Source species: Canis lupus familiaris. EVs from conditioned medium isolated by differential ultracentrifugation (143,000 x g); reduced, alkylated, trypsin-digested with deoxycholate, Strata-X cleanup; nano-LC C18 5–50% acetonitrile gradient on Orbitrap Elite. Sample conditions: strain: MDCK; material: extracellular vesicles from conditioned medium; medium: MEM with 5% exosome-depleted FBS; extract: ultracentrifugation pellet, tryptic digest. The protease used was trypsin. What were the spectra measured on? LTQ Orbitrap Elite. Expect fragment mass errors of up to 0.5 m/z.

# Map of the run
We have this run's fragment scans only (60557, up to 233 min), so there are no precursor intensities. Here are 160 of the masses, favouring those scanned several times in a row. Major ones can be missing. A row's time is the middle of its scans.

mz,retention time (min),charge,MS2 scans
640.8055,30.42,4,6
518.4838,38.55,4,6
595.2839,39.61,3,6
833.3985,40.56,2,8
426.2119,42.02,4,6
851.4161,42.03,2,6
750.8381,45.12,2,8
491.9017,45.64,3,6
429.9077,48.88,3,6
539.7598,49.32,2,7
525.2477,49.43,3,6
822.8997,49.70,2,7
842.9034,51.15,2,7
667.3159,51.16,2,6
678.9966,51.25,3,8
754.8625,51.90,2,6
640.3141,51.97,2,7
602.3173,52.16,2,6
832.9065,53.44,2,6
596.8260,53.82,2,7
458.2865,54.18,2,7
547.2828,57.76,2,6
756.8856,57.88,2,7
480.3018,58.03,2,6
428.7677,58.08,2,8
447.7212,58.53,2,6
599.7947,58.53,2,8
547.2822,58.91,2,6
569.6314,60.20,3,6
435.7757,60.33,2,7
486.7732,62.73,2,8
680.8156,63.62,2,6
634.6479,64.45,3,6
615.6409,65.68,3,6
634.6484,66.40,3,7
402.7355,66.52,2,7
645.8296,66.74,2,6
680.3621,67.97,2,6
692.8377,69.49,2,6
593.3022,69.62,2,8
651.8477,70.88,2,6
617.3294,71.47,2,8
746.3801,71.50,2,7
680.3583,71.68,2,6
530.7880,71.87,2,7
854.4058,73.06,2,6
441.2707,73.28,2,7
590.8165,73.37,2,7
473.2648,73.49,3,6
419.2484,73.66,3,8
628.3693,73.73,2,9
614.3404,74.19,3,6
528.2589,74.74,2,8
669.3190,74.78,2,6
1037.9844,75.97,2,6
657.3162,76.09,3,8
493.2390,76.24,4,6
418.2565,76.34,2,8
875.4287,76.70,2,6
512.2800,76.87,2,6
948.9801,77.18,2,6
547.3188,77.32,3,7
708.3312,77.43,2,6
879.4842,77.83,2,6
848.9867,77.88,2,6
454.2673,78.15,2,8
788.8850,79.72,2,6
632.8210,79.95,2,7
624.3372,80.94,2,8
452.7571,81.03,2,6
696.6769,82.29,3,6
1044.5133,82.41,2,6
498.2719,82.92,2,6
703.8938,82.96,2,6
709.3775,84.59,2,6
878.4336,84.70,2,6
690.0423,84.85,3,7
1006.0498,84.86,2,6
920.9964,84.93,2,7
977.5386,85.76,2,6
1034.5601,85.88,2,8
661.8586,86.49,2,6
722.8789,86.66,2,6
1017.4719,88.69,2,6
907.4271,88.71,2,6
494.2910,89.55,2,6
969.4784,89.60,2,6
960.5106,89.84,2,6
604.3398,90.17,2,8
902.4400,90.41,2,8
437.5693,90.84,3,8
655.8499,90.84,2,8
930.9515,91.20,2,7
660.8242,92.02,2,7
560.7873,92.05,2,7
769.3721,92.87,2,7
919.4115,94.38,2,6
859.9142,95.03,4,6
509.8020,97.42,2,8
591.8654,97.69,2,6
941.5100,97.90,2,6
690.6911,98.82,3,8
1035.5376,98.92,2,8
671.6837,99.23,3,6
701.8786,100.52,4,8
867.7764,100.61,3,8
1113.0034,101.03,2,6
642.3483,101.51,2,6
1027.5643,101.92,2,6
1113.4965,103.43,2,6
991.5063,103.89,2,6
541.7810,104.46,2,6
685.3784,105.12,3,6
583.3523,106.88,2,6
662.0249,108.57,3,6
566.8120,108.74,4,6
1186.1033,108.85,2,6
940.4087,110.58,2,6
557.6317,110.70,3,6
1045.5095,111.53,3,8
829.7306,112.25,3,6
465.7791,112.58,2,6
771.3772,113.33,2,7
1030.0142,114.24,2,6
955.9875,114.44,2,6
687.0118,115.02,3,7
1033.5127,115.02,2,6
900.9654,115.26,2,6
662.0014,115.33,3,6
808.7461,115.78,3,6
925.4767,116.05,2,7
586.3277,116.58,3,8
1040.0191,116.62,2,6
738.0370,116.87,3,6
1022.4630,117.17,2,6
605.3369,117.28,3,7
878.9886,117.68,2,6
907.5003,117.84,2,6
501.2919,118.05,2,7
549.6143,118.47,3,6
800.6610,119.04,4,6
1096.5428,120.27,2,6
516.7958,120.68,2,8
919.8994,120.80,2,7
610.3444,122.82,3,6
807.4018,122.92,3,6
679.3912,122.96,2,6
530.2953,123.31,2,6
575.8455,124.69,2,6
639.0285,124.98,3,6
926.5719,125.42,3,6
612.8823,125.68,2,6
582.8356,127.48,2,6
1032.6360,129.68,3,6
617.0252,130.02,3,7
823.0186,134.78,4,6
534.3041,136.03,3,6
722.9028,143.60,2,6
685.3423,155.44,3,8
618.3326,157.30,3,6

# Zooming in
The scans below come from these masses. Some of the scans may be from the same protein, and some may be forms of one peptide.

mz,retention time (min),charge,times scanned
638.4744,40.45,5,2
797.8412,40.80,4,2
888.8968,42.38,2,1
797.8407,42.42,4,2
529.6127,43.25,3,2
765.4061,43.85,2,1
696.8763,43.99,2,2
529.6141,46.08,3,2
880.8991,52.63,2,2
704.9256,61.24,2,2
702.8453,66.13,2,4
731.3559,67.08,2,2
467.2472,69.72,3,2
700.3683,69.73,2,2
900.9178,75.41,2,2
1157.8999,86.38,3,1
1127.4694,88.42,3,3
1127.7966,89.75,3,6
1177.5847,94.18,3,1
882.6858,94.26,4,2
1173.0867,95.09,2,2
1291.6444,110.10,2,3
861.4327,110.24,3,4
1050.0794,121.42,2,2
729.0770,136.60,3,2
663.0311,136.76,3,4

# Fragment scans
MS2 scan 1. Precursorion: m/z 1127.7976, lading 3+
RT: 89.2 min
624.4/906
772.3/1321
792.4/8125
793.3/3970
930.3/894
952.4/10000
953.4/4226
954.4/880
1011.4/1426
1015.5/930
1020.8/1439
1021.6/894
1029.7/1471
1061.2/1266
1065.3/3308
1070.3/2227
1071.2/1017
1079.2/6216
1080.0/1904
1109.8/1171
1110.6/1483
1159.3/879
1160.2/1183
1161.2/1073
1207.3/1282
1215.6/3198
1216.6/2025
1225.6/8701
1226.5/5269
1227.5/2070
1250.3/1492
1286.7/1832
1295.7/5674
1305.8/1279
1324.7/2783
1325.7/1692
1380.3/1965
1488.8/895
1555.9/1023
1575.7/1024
Rank 1: DRPC(cam)QN(deam)GGQC(cam)QDSESSSYVC(cam)IC(cam)PAGFTGSR (likely, 70%)
Assignments: y6 624.4; b6 772.3; y8 792.4; y8 isotope 793.3; y9 952.4; y9 isotope 953.4; b18^2+ 1029.7; y10 1065.3; b19^2+ 1079.2; b20^2+ 1159.3; b21^2+ 1215.6; y11 1225.6; y11 isotope 1226.5; b22-18^2+ 1286.7; b22^2+ 1295.7; y24^2+ 1305.8; y12 1324.7; y12 isotope 1325.7; y28^2+ 1555.9

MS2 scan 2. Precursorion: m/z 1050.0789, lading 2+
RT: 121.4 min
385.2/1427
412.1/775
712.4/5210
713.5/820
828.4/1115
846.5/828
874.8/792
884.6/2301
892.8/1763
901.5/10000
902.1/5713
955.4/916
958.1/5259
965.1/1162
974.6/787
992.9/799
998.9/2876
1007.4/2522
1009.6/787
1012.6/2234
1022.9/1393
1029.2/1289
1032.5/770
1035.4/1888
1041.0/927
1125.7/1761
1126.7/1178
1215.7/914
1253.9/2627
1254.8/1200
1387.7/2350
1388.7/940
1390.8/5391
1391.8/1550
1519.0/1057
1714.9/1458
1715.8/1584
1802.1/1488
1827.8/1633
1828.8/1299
Rank 1: SPLPWQHQLQGDTLIIPR (confident, 99%)
Assignments: y3 385.2; y6 712.4; y6 isotope 713.5; b7-18 828.4; b7 846.5; y8 884.6; y15^2+ 901.5; y16^2+ 958.1; b8 974.6; y9 1012.6; p-18^2+ 1041.0; y10 1125.7; y10 isotope 1126.7; b10 1215.7; y11 1253.9; y11 isotope 1254.8; b12 1387.7; b12 isotope 1388.7; y12 1390.8; y12 isotope 1391.8; y13 1519.0; b15 1714.9; b15 isotope 1715.8; y15 1802.1

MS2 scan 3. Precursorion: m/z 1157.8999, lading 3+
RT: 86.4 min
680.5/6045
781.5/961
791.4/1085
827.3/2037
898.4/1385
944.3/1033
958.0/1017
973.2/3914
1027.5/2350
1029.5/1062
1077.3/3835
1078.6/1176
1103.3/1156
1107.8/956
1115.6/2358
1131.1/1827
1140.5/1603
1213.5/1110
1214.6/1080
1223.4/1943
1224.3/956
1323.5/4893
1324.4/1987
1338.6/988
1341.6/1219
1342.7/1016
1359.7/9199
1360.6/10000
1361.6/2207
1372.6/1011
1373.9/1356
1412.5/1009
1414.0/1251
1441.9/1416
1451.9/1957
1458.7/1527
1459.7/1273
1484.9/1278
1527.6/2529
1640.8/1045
Rank 1: IESSSSHVAEGQTVDLNC(cam)VVPGQAHAQVTWHK (probable, 90%)
Assignments: y12^2+ 680.5; b8 827.3; b9 898.4; b18^2+ 958.0; y17^2+ 973.2; b10 1027.5; y30^3+ 1077.3; y22^2+ 1223.4; y24^2+ 1323.5; y12-18 1341.6; y12-18 isotope 1342.7; y12 1359.7; y25^2+ 1372.6; b14 1412.5; y13 1458.7; y13 isotope 1459.7; y27^2+ 1484.9; b15 1527.6; b16 1640.8

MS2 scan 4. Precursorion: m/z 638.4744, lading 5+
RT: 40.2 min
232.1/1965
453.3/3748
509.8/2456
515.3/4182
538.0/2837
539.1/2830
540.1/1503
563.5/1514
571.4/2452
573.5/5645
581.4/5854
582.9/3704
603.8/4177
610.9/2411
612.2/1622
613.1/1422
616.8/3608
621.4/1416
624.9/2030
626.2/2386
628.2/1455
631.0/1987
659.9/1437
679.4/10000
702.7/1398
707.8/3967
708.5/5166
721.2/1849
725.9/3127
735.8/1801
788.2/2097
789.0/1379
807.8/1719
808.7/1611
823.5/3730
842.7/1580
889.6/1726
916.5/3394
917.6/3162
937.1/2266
Rank 1: none found

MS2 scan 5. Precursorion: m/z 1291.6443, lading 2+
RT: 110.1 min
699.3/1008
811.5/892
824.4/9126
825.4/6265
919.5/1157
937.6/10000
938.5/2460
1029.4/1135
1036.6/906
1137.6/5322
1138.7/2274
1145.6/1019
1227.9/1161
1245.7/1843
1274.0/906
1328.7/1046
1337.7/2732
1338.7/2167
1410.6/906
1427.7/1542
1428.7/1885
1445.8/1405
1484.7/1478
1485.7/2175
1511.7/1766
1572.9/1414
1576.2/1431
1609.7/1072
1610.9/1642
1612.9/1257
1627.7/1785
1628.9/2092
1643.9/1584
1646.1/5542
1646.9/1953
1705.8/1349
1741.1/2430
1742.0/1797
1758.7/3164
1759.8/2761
Rank 1: VVGGSGPEQEASFTVTVLPSAGSSYR (probable, 90%)
Assignments: b9 811.5; y8 824.4; y8 isotope 825.4; y9-18 919.5; y9 937.6; y9 isotope 938.5; y10 1036.6; y11 1137.6; y11 isotope 1138.7; b13 1245.7; b14-18 1328.7; y13 1337.7; y13 isotope 1338.7; b15-18 1427.7; b15-17 1428.7; b15 1445.8; y14 1484.7; b17-18 1627.7; b17-17 1628.9; b17 1646.1; b17 isotope 1646.9; b18 1758.7; b18 isotope 1759.8

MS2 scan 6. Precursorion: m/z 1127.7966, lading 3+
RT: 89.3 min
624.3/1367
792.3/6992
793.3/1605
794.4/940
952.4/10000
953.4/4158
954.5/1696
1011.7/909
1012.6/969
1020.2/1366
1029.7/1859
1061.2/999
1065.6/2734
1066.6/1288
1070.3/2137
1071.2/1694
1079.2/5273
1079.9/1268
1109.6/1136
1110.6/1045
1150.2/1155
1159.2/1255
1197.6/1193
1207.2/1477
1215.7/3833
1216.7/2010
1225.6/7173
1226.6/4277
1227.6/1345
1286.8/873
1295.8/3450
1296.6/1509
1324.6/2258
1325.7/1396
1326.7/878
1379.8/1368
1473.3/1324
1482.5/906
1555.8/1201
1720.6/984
Rank 1: DRPC(cam)QN(deam)GGQC(cam)QDSESSSYVC(cam)IC(cam)PAGFTGSR (likely, 65%)
Assignments: y6 624.3; y8 792.3; y8 isotope 793.3; y9 952.4; y9 isotope 953.4; b18^2+ 1029.7; y10 1065.6; y10 isotope 1066.6; b19^2+ 1079.2; b20^2+ 1159.2; b21^2+ 1215.7; y11 1225.6; y11 isotope 1226.6; b22^2+ 1295.8; y12 1324.6; y12 isotope 1325.7; b24^2+ 1379.8; y28^2+ 1555.8; b15 1720.6

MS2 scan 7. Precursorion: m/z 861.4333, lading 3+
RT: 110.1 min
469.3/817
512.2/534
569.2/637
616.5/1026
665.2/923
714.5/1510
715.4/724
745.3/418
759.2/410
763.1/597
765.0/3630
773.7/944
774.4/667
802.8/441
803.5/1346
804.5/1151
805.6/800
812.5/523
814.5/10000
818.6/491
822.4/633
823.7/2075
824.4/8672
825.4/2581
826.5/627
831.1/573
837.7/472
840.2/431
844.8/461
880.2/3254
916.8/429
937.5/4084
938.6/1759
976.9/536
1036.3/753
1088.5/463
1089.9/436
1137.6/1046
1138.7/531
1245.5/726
Same neutral mass as scan 5, in a different charge state and at about the same time. Recurring here: that scan's b13, y8, y9 and y11.
Rank 1: VVGGSGPEQEASFTVTVLPSAGSSYR (probable, 90%)
Assignments: y9^2+ 469.3; y4 512.2; y5 569.2; b15-18^2+ 714.5; b16-18^2+ 765.0; b16^2+ 773.7; b17-18^2+ 814.5; b17^2+ 823.7; y8 824.4; y8 isotope 825.4; b18^2+ 880.2; y9 937.5; y9 isotope 938.6; y11 1137.6; y11 isotope 1138.7; b13 1245.5

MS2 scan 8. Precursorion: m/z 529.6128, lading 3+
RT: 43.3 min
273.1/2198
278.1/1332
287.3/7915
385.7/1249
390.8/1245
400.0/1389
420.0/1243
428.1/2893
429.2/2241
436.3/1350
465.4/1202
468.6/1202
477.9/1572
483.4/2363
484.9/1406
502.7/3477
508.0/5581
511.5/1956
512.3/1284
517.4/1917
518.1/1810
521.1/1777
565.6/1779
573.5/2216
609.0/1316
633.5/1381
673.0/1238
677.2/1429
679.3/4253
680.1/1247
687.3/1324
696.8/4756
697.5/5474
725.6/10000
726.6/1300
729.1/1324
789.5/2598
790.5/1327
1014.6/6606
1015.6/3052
Rank 1: (cam)-HGPSHPQGVVYPVR (possible, 40%) or HGPSH(cam)PQGVVYPVR (unlikely, 25%) or H(cam)GPSHPQGVVYPVR (unlikely, 10%)
The site of the modification is ambiguous.
Assignments under the best match: b5^2+ 287.3; b7-18^2+ 390.8; b7^2+ 400.0; b8^2+ 428.1; b4 436.3; b9^2+ 477.9; y9^2+ 508.0; y4-17 517.4; b11^2+ 609.0; y5 633.5; y13^2+ 696.8; y7 789.5; y7 isotope 790.5; y9 1014.6; y9 isotope 1015.6

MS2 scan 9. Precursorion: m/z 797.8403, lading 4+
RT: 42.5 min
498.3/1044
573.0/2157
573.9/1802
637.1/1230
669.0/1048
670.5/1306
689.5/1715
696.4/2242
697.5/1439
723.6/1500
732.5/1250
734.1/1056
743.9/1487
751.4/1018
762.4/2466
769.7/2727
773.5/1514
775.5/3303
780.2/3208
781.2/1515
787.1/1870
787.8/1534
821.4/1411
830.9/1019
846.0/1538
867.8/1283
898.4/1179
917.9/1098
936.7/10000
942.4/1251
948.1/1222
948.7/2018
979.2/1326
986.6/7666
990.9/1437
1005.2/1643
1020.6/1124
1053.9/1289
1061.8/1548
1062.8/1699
Rank 1: (cam)-C(cam)EHSQALHC(cam)HPEAC(cam)GPDATC(cam)VNRPDGR (unlikely, 10%) or C(cam)EH(cam)SQALHC(cam)HPEAC(cam)GPDATC(cam)VNRPDGR (unlikely, 10%) or C(cam)EHSQALH(cam)C(cam)HPEAC(cam)GPDATC(cam)VNRPDGR (unlikely, 10%) or C(cam)EHSQALHC(cam)H(cam)PEAC(cam)GPDATC(cam)VNRPDGR (unlikely, 5%)
The site of the modification is ambiguous.
Assignments under the best match: y6-18 696.4; y14^2+ 787.8; y17^2+ 936.7; b25^3+ 986.6; y18^2+ 1005.2

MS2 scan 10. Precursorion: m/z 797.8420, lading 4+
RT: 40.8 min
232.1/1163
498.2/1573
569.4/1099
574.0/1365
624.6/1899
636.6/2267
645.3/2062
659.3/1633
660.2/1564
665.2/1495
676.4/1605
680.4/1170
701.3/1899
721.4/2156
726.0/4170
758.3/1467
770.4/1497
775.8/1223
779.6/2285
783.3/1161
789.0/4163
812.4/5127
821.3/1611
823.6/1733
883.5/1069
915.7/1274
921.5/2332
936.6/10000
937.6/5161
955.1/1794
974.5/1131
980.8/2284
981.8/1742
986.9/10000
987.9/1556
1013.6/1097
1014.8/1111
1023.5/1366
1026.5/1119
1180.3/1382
Rank 1: no reliable match

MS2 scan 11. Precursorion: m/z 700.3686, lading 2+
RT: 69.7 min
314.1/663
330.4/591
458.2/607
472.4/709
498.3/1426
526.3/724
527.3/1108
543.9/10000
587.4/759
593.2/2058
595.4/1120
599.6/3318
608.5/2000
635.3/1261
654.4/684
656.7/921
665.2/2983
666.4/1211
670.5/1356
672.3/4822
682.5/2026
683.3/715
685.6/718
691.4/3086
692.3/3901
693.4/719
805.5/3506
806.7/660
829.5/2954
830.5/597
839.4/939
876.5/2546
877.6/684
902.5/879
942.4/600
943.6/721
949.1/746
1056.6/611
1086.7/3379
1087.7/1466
Rank 1: SPEPLALGHWHR (confident, 99%)
Assignments: b3 314.1; y3 498.3; y9^2+ 543.9; b6 595.4; y10-18^2+ 599.6; y10^2+ 608.5; y4 635.3; p-18^2+ 691.4; y5 692.3; y5 isotope 693.4; y6 805.5; y7 876.5; y7 isotope 877.6; b9 902.5; y9 1086.7; y9 isotope 1087.7

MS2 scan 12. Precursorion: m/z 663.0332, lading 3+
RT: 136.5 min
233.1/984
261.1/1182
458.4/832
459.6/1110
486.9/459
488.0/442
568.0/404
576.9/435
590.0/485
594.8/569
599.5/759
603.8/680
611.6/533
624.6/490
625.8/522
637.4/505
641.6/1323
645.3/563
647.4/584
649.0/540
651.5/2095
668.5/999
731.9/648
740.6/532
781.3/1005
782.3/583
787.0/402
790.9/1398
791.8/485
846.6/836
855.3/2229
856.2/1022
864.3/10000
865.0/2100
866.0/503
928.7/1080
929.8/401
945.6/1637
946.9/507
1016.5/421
Rank 1: PYFTQTPHSFLPLPTIK (confident, 99%)
Assignments: a2 233.1; b2 261.1; y4 458.4; b8^2+ 486.9; y10-18^2+ 568.0; y10^2+ 576.9; b10-18^2+ 594.8; b10^2+ 603.8; b5 637.4; y6-17 or b11-18^2+ 651.5; y6 668.5; y14^2+ 790.9; y15^2+ 864.3; y8 928.7; y8 isotope 929.8; y16^2+ 945.6

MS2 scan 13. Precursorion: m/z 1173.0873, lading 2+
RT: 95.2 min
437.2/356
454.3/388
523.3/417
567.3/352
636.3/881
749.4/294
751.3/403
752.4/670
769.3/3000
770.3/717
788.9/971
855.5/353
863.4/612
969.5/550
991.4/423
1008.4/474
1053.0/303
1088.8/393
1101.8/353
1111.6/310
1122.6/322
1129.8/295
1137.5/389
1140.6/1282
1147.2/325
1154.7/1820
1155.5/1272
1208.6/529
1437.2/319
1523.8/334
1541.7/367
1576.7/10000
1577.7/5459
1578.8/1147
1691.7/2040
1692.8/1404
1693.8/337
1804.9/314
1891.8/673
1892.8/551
Rank 1: no confident match

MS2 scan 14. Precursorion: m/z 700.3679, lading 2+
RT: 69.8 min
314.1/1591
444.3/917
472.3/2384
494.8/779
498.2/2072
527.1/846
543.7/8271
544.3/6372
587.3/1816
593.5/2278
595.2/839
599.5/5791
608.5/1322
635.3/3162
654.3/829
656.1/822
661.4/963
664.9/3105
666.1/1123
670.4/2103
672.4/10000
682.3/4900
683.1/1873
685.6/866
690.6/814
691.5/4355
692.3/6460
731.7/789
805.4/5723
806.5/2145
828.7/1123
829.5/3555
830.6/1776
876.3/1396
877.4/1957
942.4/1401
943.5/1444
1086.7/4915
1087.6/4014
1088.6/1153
Same precursor as scan 11 and at about the same time. Shared peaks include that scan's y3, y4, y5, y6, y7, y9, y9^2+ and y10^2+.
Rank 1: SPEPLALGHWHR (confident, 99%)
Assignments: b3 314.1; y3 498.2; y9^2+ 543.7; b6 595.2; y10^2+ 608.5; y4 635.3; p-18^2+ 691.5; y5 692.3; y6 805.4; y6 isotope 806.5; y7 876.3; y9 1086.7; y9 isotope 1087.6

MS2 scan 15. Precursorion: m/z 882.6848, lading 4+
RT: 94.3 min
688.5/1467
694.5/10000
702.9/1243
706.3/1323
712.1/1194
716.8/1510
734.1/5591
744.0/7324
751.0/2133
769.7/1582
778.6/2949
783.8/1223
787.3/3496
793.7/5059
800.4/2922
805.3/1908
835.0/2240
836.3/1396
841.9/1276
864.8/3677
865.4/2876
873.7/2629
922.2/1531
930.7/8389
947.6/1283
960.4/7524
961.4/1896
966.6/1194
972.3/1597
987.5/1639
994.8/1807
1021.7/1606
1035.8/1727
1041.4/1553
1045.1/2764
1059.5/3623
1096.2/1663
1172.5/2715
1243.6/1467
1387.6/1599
Rank 1: IETSSSHVAEGQTLDLNC(cam)VVPGQAHAQVTWHR (probable, 90%)
Assignments: y12^2+ 694.5; y13^2+ 744.0; b15^2+ 778.6; y14^2+ 793.7; b16^2+ 835.0; y15^2+ 873.7; y16^2+ 930.7; b18^2+ 972.3; b19^2+ 1021.7; b10 1041.4; y12 1387.6

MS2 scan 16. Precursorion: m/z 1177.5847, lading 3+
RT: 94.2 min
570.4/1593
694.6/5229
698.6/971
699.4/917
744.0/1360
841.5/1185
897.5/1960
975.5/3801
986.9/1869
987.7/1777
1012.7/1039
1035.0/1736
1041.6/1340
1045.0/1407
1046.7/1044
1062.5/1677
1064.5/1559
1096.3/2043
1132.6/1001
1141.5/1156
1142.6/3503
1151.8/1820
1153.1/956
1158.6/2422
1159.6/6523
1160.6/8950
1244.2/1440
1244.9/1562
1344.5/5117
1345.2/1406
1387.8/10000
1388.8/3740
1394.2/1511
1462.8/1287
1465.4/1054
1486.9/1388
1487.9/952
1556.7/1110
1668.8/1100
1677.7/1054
Rank 1: IETSSSHVAEGQTLDLNC(cam)VVPGQAHAQVTWHR isolated at M+3 (likely, 70%) or IETSSSHVAEGQTLDLN(deam)C(cam)VVPGQAHAQVTWHR isolated at M+2 (unlikely, 10%) or IETSSSHVAEGQ(deam)TLDLNC(cam)VVPGQAHAQVTWHR isolated at M+2 (unlikely, 5%)
Deamidation and a 13C precursor both add about 1 Da.
Assignments under the best match: y12^2+ 694.6; y5 698.6; y13^2+ 744.0; b8 841.5; y7 897.5; y26^3+ 975.5; y17^2+ 986.9; b19-18^2+ 1012.7; b10 1041.6; y18^2+ 1045.0; y30^3+ 1096.3; y20^2+ 1151.8; y22^2+ 1244.2; y24^2+ 1344.5; y12 1387.8; y12 isotope 1388.8; y25^2+ 1394.2; b28^2+ 1465.4; y13 1486.9; y13 isotope 1487.9; b16 1668.8; b31^2+ 1677.7

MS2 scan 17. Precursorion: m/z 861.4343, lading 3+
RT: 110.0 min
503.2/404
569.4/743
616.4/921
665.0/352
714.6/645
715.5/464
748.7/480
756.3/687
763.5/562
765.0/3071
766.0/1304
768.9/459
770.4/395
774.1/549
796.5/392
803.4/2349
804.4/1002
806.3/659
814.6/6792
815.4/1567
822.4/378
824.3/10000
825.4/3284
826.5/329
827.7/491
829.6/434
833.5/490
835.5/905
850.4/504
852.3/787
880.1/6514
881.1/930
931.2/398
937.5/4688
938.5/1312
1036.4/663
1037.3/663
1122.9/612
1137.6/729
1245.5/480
Same precursor as scan 7 and at about the same time. Shared peaks include that scan's b13, b16^2+, b18^2+, y8, y9 and y11.
Rank 1: VVGGSGPEQEASFTVTVLPSAGSSYR (probable, 90%)
Assignments: b14-18^2+ 665.0; b16-18^2+ 765.0; b16^2+ 774.1; y8-18 806.3; b17-18^2+ 814.6; y8 824.3; y8 isotope 825.4; b18^2+ 880.1; y9 937.5; y9 isotope 938.5; y11 1137.6; b13 1245.5

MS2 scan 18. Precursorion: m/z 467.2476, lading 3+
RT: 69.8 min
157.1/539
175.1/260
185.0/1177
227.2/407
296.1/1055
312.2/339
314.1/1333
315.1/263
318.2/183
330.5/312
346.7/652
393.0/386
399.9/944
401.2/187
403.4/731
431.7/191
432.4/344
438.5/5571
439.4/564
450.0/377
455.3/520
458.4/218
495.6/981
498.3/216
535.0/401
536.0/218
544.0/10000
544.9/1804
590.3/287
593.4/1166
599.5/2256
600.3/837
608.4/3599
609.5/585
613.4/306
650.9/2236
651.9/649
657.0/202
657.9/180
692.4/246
Same neutral mass as scan 14, at another charge and at about the same time. Recurring here: that scan's b3, y3, y5, y9^2+ and y10^2+.
Rank 1: SPEPLALGHWHR (confident, 99%)
Assignments: y1 175.1; b2 185.0; b3-18 296.1; y2 312.2; b3 314.1; y11^3+ or y7^2+ 438.5; y8^2+ 495.6; y3 498.3; y9^2+ 544.0; y10-18^2+ 599.5; y10^2+ 608.4; b11^2+ 613.4; y11^2+ 657.0; y5 692.4

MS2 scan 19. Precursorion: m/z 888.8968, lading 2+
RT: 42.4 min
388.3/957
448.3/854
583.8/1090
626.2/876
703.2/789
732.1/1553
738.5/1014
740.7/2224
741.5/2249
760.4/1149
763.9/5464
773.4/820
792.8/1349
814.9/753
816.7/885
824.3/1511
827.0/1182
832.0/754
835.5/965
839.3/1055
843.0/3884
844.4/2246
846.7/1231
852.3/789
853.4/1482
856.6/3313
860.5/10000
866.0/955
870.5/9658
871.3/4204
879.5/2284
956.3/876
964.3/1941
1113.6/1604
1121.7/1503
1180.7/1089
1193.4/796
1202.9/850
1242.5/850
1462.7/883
Rank 1: LHHM(ox)SVADSGEYVC(cam)R (confident, 99%)
Assignments: b3 388.3; b6-18 703.2; y13^2+ 763.9; y7-18 852.3; y7-17 853.4; y7 870.5; y7 isotope 871.3; b11 1180.7; y11 1242.5

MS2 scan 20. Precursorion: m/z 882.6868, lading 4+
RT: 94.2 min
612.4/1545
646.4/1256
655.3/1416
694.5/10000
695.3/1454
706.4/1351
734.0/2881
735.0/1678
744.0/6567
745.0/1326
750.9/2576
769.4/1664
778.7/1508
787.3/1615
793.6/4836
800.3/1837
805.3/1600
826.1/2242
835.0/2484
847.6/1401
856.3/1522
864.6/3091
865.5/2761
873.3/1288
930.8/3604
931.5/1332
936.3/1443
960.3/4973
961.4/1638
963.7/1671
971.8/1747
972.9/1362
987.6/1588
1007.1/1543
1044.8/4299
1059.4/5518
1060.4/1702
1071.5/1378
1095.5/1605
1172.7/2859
The same precursor as scan 15 and at about the same time. Shared peaks include scan 15's b15^2+, b16^2+, y12^2+, y13^2+, y14^2+ and y16^2+.
Rank 1: IETSSSHVAEGQTLDLNC(cam)VVPGQAHAQVTWHR (probable, 90%)
Assignments: y12^2+ 694.5; y13^2+ 744.0; b15^2+ 778.7; y14^2+ 793.6; b16^2+ 835.0; y16^2+ 930.8; y18^2+ 1044.8; b20^2+ 1071.5

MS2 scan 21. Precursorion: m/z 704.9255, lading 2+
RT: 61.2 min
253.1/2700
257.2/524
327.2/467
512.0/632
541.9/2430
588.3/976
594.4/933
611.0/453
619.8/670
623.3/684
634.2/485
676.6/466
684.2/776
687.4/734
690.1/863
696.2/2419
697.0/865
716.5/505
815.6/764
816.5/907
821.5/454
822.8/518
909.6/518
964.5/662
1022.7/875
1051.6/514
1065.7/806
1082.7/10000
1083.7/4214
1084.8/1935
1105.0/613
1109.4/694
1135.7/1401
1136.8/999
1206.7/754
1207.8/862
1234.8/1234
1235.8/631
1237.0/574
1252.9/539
Rank 1: (cam)-LRPGIVQSGGIVR (probable, 85%)
Assignments: y2-17 257.2; b2 327.2; b10^2+ 512.0; y11^2+ 541.9; y6 588.3; b5 594.4; y12-18^2+ 611.0; b6-17 676.6; p-18^2+ 696.2; y7 716.5; y8 815.6; b7 821.5; b10 1022.7; y11-17 1065.7; y11 1082.7; y11 isotope 1083.7; b11 1135.7; b11 isotope 1136.8; b12 1234.8; b12 isotope 1235.8

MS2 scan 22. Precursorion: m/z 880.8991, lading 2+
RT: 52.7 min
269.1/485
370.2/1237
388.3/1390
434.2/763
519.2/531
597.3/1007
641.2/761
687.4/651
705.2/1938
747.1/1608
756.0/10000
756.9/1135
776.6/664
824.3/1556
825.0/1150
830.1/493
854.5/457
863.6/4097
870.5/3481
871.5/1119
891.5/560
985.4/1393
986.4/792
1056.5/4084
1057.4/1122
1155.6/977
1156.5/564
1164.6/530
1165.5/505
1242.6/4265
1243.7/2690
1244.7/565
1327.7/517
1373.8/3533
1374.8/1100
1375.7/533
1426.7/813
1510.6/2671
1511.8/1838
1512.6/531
Against scan 19, the neutral mass is about 16.00 Da lighter. Shared peaks include scan 19's b3, y7 and y11. Shifted by that mass, divided by the ion's charge: scan 19's b11 to 1164.6, y13^2+ to 756.0.
Rank 1: LHHMSVADSGEYVC(cam)R (confident, 99%)
Assignments: b3-18 370.2; b3 388.3; y3 434.2; b4 519.2; y4 597.3; b6-18 687.4; b6 705.2; y13-18^2+ 747.1; y13^2+ 756.0; b7 776.6; y14^2+ 824.3; y7 870.5; y7 isotope 871.5; b8 891.5; y8 985.4; y8 isotope 986.4; y9 1056.5; y9 isotope 1057.4; y10 1155.6; y10 isotope 1156.5; b11 1164.6; y11 1242.6; y11 isotope 1243.7; b12 1327.7; y12 1373.8; y12 isotope 1374.8; b13 1426.7; y13 1510.6; y13 isotope 1511.8

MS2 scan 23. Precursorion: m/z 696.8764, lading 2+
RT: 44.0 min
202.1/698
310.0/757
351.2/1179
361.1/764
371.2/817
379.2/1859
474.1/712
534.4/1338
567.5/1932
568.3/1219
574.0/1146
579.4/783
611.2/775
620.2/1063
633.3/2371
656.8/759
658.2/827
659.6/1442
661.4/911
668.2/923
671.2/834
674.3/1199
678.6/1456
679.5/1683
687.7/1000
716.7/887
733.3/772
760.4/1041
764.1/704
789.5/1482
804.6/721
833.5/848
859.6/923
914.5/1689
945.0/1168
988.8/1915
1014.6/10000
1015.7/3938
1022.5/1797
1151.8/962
Rank 1: GPSHPQGVVYPVR (confident, 99%)
Assignments: a4 351.2; b4-18 361.1; y3 371.2; b4 379.2; y4 534.4; y5 633.3; y12-18^2+ 659.6; b7 661.4; b8 760.4; y7 789.5; b9 859.6; y9 1014.6; y9 isotope 1015.7; b10 1022.5; y10 1151.8

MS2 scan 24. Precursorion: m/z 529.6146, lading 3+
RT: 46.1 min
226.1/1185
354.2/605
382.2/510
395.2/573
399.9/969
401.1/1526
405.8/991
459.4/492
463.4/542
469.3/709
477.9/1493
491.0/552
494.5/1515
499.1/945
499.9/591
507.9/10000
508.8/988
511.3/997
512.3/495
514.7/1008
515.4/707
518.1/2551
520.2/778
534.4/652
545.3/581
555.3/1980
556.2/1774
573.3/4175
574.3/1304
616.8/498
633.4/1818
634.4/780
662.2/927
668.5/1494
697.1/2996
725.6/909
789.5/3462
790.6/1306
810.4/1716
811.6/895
Relative to scan 23, this peptide measures about 194.08 Da heavier. Shared peaks include scan 23's y4, y5 and y7. Shifted by that mass: scan 23's b4 to 573.3 (b5 here).
Rank 1: (cam)-HGPSHPQGVVYPVR (possible, 60%) or H(cam)GPSHPQGVVYPVR (unlikely, 10%)
The site of the modification is ambiguous.
Assignments under the best match: y3-17 354.2; y7^2+ 395.2; b7^2+ 399.9; b9^2+ 477.9; y9^2+ 507.9; y4 534.4; a5 545.3; b5-18 555.3; b5 573.3; b5 isotope 574.3; y5 633.4; y5 isotope 634.4; y12^2+ 668.5; y13^2+ 697.1; y7 789.5; y7 isotope 790.6

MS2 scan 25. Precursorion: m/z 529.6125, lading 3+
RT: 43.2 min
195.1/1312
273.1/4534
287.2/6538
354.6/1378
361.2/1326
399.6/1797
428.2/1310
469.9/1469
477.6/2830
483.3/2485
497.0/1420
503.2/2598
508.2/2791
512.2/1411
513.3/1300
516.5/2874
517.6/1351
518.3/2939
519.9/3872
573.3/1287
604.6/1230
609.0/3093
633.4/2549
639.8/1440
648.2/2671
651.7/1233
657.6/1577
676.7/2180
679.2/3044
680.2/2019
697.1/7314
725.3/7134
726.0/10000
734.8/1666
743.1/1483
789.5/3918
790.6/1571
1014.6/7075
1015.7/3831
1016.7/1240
Relative to scan 23, this peptide measures about 194.08 Da heavier. Recurring here: scan 23's y5, y7 and y9. Moved by the same mass: that scan's b4 to 573.3 (b5 here).
Rank 1: HGPSH(cam)PQGVVYPVR (probable, 90%)
Assignments: b2 195.1; b5^2+ 287.2; b4-18 361.2; b7^2+ 399.6; b8^2+ 428.2; b9^2+ 477.6; y9^2+ 508.2; b10-18^2+ 518.3; b5 573.3; b11^2+ 609.0; y5 633.4; y11^2+ or b12-18^2+ 648.2; b12^2+ 657.6; y12^2+ 697.1; y13^2+ 725.3; y7 789.5; y7 isotope 790.6; y9 1014.6; y9 isotope 1015.7

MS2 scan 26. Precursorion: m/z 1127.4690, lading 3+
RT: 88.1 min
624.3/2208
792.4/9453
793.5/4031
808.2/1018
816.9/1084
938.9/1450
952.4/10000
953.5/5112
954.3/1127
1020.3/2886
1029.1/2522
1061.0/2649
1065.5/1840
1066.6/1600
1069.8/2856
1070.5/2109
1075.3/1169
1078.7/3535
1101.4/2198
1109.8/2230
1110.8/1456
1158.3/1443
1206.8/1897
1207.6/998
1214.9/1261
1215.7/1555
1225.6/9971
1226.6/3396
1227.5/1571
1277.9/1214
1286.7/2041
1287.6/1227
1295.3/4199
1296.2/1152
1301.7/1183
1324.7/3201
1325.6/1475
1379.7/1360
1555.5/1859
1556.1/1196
Rank 1: DRPC(cam)QNGGQC(cam)QDSESSSYVC(cam)IC(cam)PAGFTGSR (probable, 90%)
Assignments: y6 624.3; y8 792.4; y8 isotope 793.5; b14^2+ 816.9; y9 952.4; y9 isotope 953.5; b18^2+ 1029.1; y10 1065.5; b19^2+ 1078.7; b21^2+ 1214.9; y11 1225.6; y11 isotope 1226.6; b22^2+ 1295.3; b11 1301.7; y12 1324.7; y12 isotope 1325.6; y28^2+ 1555.5

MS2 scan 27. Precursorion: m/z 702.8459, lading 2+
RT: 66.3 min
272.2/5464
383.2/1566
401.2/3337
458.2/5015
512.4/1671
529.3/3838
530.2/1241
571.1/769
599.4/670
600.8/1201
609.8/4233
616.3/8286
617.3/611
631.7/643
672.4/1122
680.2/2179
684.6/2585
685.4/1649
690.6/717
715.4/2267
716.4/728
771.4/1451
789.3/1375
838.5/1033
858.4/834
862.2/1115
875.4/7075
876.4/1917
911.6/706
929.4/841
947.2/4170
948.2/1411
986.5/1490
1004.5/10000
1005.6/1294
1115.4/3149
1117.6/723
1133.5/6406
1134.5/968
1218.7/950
Rank 1: SVTLEC(cam)VSAGEPR (confident, 99%)
Assignments: y2 272.2; b4-18 or y3-18 383.2; y3 or b4 401.2; y4 458.2; b5-18 or y5-17 512.4; y5 529.3; b5 530.2; y6-17 599.4; y11-18^2+ 600.8; y11^2+ 609.8; y6 616.3; y6 isotope 617.3; b6-18 672.4; y7 715.4; y7 isotope 716.4; b7-18 771.4; b7 789.3; b8-18 or y8-17 858.4; y8 875.4; b9-18 929.4; b10-18 or y9-18 986.5; y9 1004.5; y9 isotope 1005.6; b11-18 1115.4; y10 1117.6; b11 1133.5; b11 isotope 1134.5; y11 1218.7

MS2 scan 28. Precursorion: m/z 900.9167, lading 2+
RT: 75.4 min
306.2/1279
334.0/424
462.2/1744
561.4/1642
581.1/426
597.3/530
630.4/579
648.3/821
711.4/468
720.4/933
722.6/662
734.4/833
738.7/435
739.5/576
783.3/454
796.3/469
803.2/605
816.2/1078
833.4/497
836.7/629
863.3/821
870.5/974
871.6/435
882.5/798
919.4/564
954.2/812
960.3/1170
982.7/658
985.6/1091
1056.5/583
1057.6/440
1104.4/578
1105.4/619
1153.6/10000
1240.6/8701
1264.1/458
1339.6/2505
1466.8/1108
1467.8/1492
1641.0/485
Rank 1: (cam)-LYQVSPADSGEYVC(cam)R (likely, 70%)
Assignments: a2 306.2; b2 334.0; b3 462.2; b4 561.4; y4 597.3; b5-18 630.4; b5 648.3; y13^2+ 734.4; y6 783.3; y14^2+ or b7 816.2; y7 870.5; y7 isotope 871.6; y8 985.6; y9 1056.5; y10 1153.6; y11 1240.6; y12 1339.6; b13 1466.8; y13 1467.8

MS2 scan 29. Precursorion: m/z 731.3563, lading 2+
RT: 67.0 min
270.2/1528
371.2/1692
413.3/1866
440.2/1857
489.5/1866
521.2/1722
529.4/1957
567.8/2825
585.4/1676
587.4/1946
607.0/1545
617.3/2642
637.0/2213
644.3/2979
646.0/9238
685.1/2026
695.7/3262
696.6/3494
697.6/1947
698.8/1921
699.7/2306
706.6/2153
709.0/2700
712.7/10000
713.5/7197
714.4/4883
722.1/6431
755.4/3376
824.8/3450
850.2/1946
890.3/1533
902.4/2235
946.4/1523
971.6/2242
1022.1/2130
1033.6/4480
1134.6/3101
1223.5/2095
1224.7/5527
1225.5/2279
Rank 1: no reliable match

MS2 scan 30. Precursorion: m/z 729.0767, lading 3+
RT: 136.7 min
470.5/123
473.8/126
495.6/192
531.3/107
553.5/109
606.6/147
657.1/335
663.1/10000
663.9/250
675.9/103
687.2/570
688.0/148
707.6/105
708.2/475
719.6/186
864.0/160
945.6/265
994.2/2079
Rank 1: VVPYFTQTPHSFLPLPTIK (probable, 90%)
Assignments: y17-18^3+ 657.1; y17^3+ 663.1; y16^2+ 945.6; y17^2+ 994.2

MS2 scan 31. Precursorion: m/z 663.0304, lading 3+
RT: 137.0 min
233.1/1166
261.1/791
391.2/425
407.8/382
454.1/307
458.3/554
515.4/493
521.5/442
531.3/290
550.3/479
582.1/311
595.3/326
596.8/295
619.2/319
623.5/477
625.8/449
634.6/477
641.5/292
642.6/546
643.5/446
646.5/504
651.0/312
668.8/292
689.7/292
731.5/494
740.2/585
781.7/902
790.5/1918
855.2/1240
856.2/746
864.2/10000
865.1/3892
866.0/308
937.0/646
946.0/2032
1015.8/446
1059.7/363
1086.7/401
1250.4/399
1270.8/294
The same precursor as scan 12 and at about the same time. The peaks in common include scan 12's b2, y4, y14^2+, y15^2+ and y16^2+.
Rank 1: PYFTQTPHSFLPLPTIK (confident, 99%)
Assignments: a2 233.1; b2 261.1; y4 458.3; y13^2+ 740.2; y7 or y14-18^2+ 781.7; y14^2+ 790.5; y15-18^2+ 855.2; y15^2+ 864.2; y16^2+ 946.0; y9 1015.8; b9 1059.7

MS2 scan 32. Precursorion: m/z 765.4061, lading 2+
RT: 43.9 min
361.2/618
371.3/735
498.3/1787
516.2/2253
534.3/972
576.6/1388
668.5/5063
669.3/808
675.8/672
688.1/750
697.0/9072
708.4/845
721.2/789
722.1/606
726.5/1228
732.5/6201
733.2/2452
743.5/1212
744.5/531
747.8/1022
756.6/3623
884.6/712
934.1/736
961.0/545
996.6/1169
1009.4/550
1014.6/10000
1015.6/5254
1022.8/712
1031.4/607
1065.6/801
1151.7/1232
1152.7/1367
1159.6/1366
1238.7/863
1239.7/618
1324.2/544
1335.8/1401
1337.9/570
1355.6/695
Compared with scan 25, the neutral mass is about 57.02 Da lighter. Recurring here: that scan's y9. Shifted by that mass, divided by the ion's charge: that scan's b5 to 516.2, y7 to 732.5 (y6 here), y12^2+ to 668.5, y13^2+ to 697.0.
Rank 1: HGPSHPQGVVYPVR (confident, 99%)
Assignments: b4-18 361.2; y3 371.3; b5-18 498.3; b5 516.2; y4 534.3; y10^2+ 576.6; y12^2+ 668.5; y13-18^2+ 688.1; y13^2+ 697.0; y6 732.5; p-18^2+ 756.6; b10 996.6; y9 1014.6; y9 isotope 1015.6; y10 1151.7; b11 1159.6; y11 1238.7; y12 1335.8; b13-18 1337.9; b13 1355.6

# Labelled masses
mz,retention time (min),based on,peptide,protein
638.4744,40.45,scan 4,unlabelled,-
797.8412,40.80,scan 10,unlabelled,-
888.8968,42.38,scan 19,LHHM(ox)SVADSGEYVC(cam)R,Basement membrane-specific heparan sulfate proteoglycan core protein (A0A8C0RWF7)
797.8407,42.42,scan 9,(cam)-C(cam)EHSQALHC(cam)HPEAC(cam)GPDATC(cam)VNRPDGR (only a guess),"Basement membrane-specific heparan sulfate proteoglycan core protein (A0A8C0RWF7), if the peptide is right"
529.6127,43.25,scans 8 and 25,HGPSH(cam)PQGVVYPVR,Basement membrane-specific heparan sulfate proteoglycan core protein (A0A8C0RWF7)
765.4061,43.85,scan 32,HGPSHPQGVVYPVR,Basement membrane-specific heparan sulfate proteoglycan core protein (A0A8C0RWF7)
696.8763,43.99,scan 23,GPSHPQGVVYPVR,Basement membrane-specific heparan sulfate proteoglycan core protein (A0A8C0RWF7)
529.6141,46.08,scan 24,(cam)-HGPSHPQGVVYPVR (uncertain),"Basement membrane-specific heparan sulfate proteoglycan core protein (A0A8C0RWF7), if the peptide is right"
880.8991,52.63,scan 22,LHHMSVADSGEYVC(cam)R,Basement membrane-specific heparan sulfate proteoglycan core protein (A0A8C0RWF7)
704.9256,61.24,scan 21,(cam)-LRPGIVQSGGIVR,Basement membrane-specific heparan sulfate proteoglycan core protein (A0A8C0RWF7)
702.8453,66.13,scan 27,SVTLEC(cam)VSAGEPR,Basement membrane-specific heparan sulfate proteoglycan core protein (A0A8C0RWF7)
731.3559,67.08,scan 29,unlabelled,-
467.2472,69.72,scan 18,SPEPLALGHWHR,Basement membrane-specific heparan sulfate proteoglycan core protein (A0A8C0RWF7)
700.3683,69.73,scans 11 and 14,SPEPLALGHWHR,Basement membrane-specific heparan sulfate proteoglycan core protein (A0A8C0RWF7)
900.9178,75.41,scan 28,(cam)-LYQVSPADSGEYVC(cam)R (uncertain),"Basement membrane-specific heparan sulfate proteoglycan core protein (A0A8C0RWF7), if the peptide is right"
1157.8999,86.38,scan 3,IESSSSHVAEGQTVDLNC(cam)VVPGQAHAQVTWHK,Basement membrane-specific heparan sulfate proteoglycan core protein (A0A8C0RWF7)
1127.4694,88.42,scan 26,DRPC(cam)QNGGQC(cam)QDSESSSYVC(cam)IC(cam)PAGFTGSR,Basement membrane-specific heparan sulfate proteoglycan core protein (A0A8C0RWF7)
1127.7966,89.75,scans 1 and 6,DRPC(cam)QN(deam)GGQC(cam)QDSESSSYVC(cam)IC(cam)PAGFTGSR (uncertain),"Basement membrane-specific heparan sulfate proteoglycan core protein (A0A8C0RWF7), if the peptide is right"
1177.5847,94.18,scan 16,IETSSSHVAEGQTLDLNC(cam)VVPGQAHAQVTWHR isolated at M+3 (uncertain),Basement membrane-specific heparan sulfate proteoglycan core protein (A0A8C0RWF7)
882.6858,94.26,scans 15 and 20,IETSSSHVAEGQTLDLNC(cam)VVPGQAHAQVTWHR,Basement membrane-specific heparan sulfate proteoglycan core protein (A0A8C0RWF7)
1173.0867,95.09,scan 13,unlabelled,-
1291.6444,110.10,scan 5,VVGGSGPEQEASFTVTVLPSAGSSYR,Basement membrane-specific heparan sulfate proteoglycan core protein (A0A8C0RWF7)
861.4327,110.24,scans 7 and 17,VVGGSGPEQEASFTVTVLPSAGSSYR,Basement membrane-specific heparan sulfate proteoglycan core protein (A0A8C0RWF7)
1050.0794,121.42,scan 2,SPLPWQHQLQGDTLIIPR,Basement membrane-specific heparan sulfate proteoglycan core protein (A0A8C0RWF7)
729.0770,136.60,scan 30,VVPYFTQTPHSFLPLPTIK,Basement membrane-specific heparan sulfate proteoglycan core protein (A0A8C0RWF7)
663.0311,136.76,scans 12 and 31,PYFTQTPHSFLPLPTIK,Basement membrane-specific heparan sulfate proteoglycan core protein (A0A8C0RWF7)

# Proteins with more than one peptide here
- Scans 2, 3, 5, 7, 11, 12, 14, 15, 16, 17, 18, 19, 20, 21, 22, 23, 25, 26, 27, 30, 31 and 32: 13 peptides of Basement membrane-specific heparan sulfate proteoglycan core protein (A0A8C0RWF7). These scans cover residues 2212-2225, 2371-2385, 2419-2450, 2519-2550, 2681-2706, 2817-2829, 2937-2954, 3216-3228, 3349-3367, 3537-3566 and 3691-3702 of its 4074 residues. Scans 1, 6, 8, 9, 24 and 28 may belong here too.